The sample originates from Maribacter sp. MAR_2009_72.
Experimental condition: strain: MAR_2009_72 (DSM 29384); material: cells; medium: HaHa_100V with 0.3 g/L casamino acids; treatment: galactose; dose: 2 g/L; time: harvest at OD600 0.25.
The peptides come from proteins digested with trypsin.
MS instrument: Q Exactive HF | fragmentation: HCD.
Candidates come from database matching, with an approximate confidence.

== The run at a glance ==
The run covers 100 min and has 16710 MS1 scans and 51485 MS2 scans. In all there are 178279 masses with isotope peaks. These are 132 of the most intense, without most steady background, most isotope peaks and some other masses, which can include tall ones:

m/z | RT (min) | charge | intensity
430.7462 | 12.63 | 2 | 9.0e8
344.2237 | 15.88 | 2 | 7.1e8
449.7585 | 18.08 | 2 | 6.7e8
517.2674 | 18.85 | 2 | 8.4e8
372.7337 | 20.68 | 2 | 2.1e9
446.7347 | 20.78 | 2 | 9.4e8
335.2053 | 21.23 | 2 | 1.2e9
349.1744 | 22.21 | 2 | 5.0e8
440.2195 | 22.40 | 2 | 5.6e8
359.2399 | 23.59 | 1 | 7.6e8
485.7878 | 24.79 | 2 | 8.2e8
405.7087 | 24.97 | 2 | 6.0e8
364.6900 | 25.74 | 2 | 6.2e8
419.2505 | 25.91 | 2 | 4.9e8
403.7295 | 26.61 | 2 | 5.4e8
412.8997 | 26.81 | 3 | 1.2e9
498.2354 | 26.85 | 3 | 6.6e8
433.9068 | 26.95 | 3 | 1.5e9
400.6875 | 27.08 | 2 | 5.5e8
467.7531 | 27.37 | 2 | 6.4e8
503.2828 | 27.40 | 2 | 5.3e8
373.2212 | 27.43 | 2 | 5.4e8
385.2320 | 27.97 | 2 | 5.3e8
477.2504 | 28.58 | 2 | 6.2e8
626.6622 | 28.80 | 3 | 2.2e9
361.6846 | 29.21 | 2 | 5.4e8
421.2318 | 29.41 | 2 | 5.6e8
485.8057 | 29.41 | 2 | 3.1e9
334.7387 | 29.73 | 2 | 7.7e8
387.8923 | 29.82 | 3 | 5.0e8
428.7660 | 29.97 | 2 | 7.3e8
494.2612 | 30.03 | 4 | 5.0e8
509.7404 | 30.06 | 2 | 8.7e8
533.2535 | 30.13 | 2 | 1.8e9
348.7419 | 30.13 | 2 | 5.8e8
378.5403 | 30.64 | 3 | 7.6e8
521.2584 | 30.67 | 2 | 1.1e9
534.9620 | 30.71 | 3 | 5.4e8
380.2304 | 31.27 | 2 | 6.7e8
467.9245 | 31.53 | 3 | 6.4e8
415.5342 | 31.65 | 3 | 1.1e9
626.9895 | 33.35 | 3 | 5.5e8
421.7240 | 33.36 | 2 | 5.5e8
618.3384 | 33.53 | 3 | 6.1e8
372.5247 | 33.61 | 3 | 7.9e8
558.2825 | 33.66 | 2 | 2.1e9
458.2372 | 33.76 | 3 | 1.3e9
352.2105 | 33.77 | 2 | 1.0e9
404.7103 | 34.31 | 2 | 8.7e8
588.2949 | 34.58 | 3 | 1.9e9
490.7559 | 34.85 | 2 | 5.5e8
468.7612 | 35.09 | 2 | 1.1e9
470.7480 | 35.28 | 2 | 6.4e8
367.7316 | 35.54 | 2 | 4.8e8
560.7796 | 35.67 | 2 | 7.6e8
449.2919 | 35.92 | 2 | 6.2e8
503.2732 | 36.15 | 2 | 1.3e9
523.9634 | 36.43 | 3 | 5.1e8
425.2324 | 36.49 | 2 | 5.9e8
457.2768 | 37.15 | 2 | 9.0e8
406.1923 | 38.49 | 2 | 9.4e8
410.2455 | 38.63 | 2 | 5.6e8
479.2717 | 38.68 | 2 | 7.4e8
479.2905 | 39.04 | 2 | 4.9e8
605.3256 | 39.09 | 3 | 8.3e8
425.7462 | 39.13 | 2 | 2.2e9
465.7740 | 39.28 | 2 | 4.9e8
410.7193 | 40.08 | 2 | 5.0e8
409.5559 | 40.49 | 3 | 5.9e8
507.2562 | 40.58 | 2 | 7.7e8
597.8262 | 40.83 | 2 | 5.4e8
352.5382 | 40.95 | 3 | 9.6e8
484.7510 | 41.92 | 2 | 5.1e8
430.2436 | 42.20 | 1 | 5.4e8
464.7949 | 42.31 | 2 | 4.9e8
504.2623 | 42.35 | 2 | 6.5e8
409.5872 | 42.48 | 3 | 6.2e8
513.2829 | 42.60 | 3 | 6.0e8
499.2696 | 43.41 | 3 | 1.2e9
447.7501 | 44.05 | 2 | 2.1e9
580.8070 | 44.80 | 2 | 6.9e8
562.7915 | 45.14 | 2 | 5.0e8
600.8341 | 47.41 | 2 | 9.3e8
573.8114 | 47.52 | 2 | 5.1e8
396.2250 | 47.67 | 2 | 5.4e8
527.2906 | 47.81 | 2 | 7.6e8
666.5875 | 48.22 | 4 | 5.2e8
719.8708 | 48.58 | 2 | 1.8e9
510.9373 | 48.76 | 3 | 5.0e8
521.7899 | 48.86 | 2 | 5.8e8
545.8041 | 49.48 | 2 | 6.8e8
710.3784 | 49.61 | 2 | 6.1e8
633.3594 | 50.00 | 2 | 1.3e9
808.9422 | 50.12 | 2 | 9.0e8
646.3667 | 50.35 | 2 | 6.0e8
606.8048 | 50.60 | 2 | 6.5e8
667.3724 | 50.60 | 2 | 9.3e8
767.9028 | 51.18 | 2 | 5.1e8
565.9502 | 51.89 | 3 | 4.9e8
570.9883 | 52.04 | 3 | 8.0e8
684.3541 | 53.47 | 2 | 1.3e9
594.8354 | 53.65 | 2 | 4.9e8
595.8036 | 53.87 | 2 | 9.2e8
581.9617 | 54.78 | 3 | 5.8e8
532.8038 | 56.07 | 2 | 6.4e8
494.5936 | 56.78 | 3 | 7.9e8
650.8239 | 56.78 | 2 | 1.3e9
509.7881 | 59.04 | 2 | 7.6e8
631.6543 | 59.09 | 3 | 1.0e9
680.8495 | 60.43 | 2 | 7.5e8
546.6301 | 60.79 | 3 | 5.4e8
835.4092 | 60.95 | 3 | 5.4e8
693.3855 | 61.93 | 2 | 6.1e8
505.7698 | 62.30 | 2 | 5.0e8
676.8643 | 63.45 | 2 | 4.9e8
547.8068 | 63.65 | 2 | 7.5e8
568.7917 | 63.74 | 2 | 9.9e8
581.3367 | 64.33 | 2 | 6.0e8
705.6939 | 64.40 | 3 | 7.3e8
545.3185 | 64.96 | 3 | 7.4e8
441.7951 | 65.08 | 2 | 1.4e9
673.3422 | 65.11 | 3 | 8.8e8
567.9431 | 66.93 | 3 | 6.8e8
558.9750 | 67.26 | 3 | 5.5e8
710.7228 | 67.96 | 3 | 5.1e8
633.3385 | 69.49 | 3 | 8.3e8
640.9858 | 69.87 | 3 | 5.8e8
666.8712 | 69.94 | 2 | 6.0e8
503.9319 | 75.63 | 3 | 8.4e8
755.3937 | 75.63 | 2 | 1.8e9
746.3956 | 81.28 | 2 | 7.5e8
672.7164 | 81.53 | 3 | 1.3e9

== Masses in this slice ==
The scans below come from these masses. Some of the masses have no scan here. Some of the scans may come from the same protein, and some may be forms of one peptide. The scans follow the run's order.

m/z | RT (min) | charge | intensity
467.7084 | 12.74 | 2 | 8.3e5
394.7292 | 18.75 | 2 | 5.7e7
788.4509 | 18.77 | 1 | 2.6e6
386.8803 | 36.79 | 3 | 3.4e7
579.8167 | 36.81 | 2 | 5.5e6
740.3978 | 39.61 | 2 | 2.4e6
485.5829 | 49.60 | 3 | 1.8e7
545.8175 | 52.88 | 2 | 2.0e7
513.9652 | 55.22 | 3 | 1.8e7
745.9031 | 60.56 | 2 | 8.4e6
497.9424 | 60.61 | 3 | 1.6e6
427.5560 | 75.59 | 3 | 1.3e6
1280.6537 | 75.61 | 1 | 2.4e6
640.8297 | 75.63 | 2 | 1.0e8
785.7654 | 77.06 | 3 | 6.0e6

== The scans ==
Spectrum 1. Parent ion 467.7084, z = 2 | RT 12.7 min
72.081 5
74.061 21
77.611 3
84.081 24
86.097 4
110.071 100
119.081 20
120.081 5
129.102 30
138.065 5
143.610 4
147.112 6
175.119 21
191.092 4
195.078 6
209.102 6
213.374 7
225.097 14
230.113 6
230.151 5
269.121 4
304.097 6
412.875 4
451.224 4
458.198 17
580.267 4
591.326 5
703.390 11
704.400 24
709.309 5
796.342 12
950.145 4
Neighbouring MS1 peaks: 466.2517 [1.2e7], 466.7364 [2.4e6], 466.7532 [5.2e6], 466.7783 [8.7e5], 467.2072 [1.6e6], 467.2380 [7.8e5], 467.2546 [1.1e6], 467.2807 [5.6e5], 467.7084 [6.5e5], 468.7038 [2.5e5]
Ion assignments:
imm H	110.071
imm F	120.081
y1	175.119
b2	225.097
y3	451.224
prec-H2O^2+	458.198
y4	580.267
y5	709.309
y6	796.342
Rank 1: HSEEFER via the M+1 peak - very high

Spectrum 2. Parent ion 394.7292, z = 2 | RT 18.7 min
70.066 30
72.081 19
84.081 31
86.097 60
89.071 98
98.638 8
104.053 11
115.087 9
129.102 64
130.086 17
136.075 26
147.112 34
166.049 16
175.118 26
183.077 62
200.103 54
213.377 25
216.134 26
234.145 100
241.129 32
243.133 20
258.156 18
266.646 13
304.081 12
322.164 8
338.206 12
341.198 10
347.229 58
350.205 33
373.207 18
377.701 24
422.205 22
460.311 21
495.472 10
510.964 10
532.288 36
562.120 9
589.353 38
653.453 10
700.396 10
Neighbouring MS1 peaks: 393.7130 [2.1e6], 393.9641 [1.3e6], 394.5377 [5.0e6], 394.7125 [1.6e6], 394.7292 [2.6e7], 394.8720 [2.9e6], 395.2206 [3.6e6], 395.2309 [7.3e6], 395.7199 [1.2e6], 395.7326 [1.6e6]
Ion assignments:
imm K-NH3	84.081
imm L/I	86.097
y1-H2O	129.102
y1-NH3	130.086
y1	147.112
b2-NH3	183.077
b2	200.103
y2-H2O	216.134
y2	234.145
internal-EI	243.133
y3	347.229
y6-H2O^2+	350.205
y4	460.311
y5	589.353
Rank 1: AQEILSK - very high

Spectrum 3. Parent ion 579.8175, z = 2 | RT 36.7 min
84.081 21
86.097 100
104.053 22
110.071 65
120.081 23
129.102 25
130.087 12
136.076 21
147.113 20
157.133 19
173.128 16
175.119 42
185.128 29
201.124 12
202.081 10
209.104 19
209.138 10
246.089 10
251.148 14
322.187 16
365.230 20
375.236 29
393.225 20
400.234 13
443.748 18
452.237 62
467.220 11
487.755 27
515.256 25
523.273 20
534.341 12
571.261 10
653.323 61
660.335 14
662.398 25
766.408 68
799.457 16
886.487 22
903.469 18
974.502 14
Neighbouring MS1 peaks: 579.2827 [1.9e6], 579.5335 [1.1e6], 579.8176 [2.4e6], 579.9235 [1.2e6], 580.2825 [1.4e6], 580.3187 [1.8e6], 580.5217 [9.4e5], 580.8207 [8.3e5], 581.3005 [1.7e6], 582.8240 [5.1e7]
Ion assignments:
imm L/I	86.097
imm H	110.071
imm Y	136.076
a2	157.133
internal-SL-CO	173.128
y1	175.119
b2	185.128
internal-SL	201.124
internal-AH	209.104
internal-HL	251.148
internal-AHL	322.187
a4	365.230
y3	375.236
b4	393.225
y7^2+	452.237
y8^2+	487.755
y9^2+	523.273
y5	653.323
y6	766.408
y7	903.469
y8	974.502
Rank 1: LAAHLYDSLR - very high

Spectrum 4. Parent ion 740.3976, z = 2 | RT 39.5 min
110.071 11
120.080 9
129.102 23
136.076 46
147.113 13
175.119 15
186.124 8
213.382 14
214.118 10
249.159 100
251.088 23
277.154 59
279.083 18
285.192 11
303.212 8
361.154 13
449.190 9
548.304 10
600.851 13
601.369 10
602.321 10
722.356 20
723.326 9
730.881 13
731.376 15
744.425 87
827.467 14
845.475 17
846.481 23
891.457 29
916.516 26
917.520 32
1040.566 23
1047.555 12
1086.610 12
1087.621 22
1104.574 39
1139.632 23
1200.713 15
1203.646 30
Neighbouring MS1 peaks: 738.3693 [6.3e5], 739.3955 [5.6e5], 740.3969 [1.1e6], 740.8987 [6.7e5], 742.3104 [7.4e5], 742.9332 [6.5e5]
Ion assignments:
y1-H2O	129.102
imm Y	136.076
y1	147.113
internal-VN-CO	186.124
internal-VN	214.118
a2	249.159
b2	277.154
internal-GGVM(+15.99)	361.154
y5	548.304
y12^2+	602.321
y7	744.425
y8-CH4SO	827.467
y8	891.457
y10	1047.555
y11	1104.574
y12	1203.646
Rank 1: YIVGGVM(+15.99)PVNTSVK - very high

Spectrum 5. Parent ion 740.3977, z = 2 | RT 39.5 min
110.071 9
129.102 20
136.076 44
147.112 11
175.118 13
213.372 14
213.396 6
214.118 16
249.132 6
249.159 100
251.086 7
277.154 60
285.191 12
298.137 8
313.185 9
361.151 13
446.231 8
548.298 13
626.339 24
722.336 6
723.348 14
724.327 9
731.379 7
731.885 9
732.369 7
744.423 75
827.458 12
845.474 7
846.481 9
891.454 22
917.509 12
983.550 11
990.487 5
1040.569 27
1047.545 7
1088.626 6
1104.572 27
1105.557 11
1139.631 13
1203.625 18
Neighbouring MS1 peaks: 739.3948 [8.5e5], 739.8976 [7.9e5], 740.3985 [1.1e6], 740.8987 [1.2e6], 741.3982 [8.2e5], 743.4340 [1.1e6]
The same precursor as scan 4 and at about the same time. Shared peaks include that scan's b2, y1, y5, y7, y8, y10, y11 and y12.
Ion assignments:
y1-H2O	129.102
imm Y	136.076
y1	147.112
internal-VN	214.118
a2	249.159
b2	277.154
internal-VGGV	313.185
internal-GGVM(+15.99)	361.151
y8^2+	446.231
y5	548.298
prec-H2O^2+	731.379
prec-NH3^2+	731.885
y7	744.423
y8-CH4SO	827.458
y8	891.454
y10-CH4SO	983.550
y11-CH4SO	1040.569
y10	1047.545
y11	1104.572
y12-CH4SO	1139.631
y12	1203.625
Rank 1: YIVGGVM(+15.99)PVNTSVK - very high

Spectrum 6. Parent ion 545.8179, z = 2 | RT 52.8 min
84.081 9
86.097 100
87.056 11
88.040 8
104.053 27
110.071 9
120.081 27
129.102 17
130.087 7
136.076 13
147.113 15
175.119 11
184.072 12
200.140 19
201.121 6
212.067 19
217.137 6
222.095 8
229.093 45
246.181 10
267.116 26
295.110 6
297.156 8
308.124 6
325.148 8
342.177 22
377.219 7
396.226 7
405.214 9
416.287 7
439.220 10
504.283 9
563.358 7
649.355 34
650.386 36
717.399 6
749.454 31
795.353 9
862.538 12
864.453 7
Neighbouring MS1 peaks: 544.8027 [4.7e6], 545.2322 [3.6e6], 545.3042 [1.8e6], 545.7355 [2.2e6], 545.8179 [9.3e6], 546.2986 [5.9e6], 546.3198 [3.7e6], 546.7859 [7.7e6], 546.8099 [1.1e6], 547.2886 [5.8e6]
Ion assignments:
imm K-NH3	84.081
imm L/I	86.097
a1	87.056
imm F	120.081
y1-H2O	129.102
y1-NH3	130.087
y1	147.113
b2-NH3	212.067
b2	229.093
y2	246.181
b3-NH3	325.148
b3	342.177
internal-SFGL	405.214
y4	416.287
y5	563.358
y6	650.386
y7	749.454
y8	862.538
Rank 1: NNLVSFGLVK - very high

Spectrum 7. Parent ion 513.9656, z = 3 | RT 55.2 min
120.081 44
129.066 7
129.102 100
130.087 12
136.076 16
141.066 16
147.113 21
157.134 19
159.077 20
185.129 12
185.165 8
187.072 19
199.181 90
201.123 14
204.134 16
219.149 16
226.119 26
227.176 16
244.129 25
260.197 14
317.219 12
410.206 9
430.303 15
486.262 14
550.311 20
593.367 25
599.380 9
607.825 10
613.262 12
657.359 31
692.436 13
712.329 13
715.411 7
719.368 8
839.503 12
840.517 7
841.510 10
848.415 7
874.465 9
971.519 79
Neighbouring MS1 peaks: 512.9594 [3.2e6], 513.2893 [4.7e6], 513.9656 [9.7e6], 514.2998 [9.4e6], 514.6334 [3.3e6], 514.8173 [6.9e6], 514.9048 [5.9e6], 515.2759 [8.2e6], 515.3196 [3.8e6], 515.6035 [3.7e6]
Ion assignments:
y1-H2O	129.102
y1-NH3	130.087
y1	147.113
a2	199.181
b2	227.176
y2	260.197
y4	430.303
y8^2+	486.262
y9^2+	550.311
y10^2+	607.825
internal-PWEEA	613.262
y11^2+	657.359
internal-PWEEAV	712.329
y7	874.465
y8	971.519
Rank 1: LIVDKPWEEAVLK - high; alternatively LIVDKPWEEAVIK - very low
The I/L forms fit the peaks equally well.

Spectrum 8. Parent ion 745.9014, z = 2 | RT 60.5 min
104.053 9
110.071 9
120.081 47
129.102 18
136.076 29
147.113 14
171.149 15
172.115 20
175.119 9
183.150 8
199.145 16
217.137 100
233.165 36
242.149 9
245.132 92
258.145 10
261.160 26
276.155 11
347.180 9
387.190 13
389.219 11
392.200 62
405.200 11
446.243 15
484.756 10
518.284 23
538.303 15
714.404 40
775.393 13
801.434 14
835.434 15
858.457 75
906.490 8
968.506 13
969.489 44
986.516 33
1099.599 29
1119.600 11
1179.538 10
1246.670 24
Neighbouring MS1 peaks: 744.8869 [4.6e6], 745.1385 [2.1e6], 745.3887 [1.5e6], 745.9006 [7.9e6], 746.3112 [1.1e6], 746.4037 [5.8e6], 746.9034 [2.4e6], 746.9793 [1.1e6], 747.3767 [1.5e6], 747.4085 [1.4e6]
Ion assignments:
imm M	104.053
imm F	120.081
y1-H2O	129.102
y1	147.113
a2	217.137
internal-IF-CO	233.165
internal-LQ	242.149
b2	245.132
y2-H2O	258.145
internal-IF	261.160
y2	276.155
y3-H2O	387.190
internal-FLQ	389.219
b3	392.200
y3	405.200
internal-FLQG	446.243
y9-H2O^2+	484.756
y4	518.284
y6	714.404
y7	801.434
y8	858.457
y9-H2O	968.506
y9-NH3	969.489
y9	986.516
y10	1099.599
y11	1246.670
Rank 1: MIFLQGSPVLEEK - very high

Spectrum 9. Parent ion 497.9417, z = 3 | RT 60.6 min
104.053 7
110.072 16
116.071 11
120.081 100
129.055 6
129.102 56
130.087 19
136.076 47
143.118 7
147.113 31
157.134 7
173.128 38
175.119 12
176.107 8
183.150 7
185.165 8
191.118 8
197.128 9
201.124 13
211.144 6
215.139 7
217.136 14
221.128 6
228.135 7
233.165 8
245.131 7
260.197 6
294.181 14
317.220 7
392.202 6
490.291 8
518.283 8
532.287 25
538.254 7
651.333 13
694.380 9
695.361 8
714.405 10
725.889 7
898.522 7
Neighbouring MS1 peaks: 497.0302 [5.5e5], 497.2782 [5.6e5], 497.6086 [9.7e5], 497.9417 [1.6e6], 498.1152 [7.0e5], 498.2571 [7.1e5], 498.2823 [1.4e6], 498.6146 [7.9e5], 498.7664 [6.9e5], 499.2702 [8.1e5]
Ion assignments:
imm M	104.053
imm F	120.081
y1-H2O	129.102
y1-NH3	130.087
y1	147.113
a2	217.136
b2	245.131
b3	392.202
y4	518.283
y6	714.405
Rank 1: MIFLQGSPVLEEK via the M+1 peak - moderate

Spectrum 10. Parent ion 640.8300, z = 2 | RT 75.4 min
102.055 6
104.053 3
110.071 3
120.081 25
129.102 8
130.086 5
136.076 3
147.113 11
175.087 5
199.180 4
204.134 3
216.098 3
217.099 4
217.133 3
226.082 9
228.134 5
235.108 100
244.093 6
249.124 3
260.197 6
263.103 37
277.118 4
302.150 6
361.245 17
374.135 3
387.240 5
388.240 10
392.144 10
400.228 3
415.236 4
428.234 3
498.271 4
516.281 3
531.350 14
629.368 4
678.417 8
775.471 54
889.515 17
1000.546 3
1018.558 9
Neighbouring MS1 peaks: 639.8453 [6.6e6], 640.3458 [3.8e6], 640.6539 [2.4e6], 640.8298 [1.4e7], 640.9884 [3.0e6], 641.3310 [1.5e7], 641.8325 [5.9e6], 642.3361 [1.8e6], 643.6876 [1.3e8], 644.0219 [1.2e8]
Ion assignments:
imm E	102.055
imm F	120.081
y1-H2O	129.102
y1-NH3	130.086
y1	147.113
internal-EN-CO	216.098
internal-EN-H2O	226.082
a2	235.108
internal-EN	244.093
internal-FE-CO	249.124
y2	260.197
b2	263.103
internal-FE	277.118
internal-PFG	302.150
y3	361.245
b3-H2O	374.135
y7^2+	388.240
b3	392.144
internal-PFGI	415.236
internal-PFGIT	516.281
y5	531.350
internal-PFGITL	629.368
y6	678.417
y7	775.471
y8	889.515
y9-H2O	1000.546
y9	1018.558
Rank 1: DFENPFGITLK - very high

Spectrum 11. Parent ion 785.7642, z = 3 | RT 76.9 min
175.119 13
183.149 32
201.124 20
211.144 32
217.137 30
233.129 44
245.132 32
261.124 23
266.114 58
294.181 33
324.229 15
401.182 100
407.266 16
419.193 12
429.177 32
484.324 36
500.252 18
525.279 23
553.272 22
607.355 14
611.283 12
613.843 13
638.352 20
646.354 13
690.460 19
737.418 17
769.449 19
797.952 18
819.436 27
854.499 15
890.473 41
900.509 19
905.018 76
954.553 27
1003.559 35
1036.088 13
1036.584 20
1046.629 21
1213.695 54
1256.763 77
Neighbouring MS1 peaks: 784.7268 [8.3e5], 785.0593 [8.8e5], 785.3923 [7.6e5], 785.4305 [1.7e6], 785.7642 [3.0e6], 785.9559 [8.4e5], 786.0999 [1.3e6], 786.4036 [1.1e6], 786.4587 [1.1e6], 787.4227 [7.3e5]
Ion assignments:
b3-H2O	266.114
y2	294.181
y3	407.266
b4-H2O	429.177
y6	690.460
y15^2+	797.952
y16^2+	854.499
y17^2+	905.018
y18^2+	954.553
y19^2+	1036.088
y19^2+ iso1	1036.584
y10	1046.629
y12	1256.763
Rank 1: EGPYVTISNHPLGAIDGILLFK via the M+1 peak - high

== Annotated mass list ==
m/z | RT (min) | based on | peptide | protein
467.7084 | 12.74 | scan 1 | HSEEFER via the M+1 peak | -
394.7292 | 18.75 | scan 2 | AQEILSK | -
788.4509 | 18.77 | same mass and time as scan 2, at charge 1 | AQEILSK | -
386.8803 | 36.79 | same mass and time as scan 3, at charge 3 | LAAHLYDSLR | -
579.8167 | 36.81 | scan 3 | LAAHLYDSLR | -
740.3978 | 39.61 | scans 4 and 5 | YIVGGVM(+15.99)PVNTSVK | -
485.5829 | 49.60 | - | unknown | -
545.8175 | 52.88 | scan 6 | NNLVSFGLVK | -
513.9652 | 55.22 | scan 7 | LIVDKPWEEAVLK | a variant or close relative of Lysophospholipid acyltransferase family protein (A0ABU7IPV1)
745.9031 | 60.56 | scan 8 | MIFLQGSPVLEEK | -
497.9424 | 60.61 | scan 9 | MIFLQGSPVLEEK via the M+1 peak (uncertain) | -
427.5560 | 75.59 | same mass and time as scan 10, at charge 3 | DFENPFGITLK | -
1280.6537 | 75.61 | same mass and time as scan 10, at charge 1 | DFENPFGITLK | -
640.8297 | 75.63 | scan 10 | DFENPFGITLK | -
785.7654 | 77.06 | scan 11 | EGPYVTISNHPLGAIDGILLFK via the M+1 peak | a variant or close relative of Lysophospholipid acyltransferase family protein (A0ABU7IPV1)

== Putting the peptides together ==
- Scans 7 and 11: 2 peptides of Lysophospholipid acyltransferase family protein (V1I91_02800, A0ABU7IPV1, Maribacter cobaltidurans) or of its close relatives.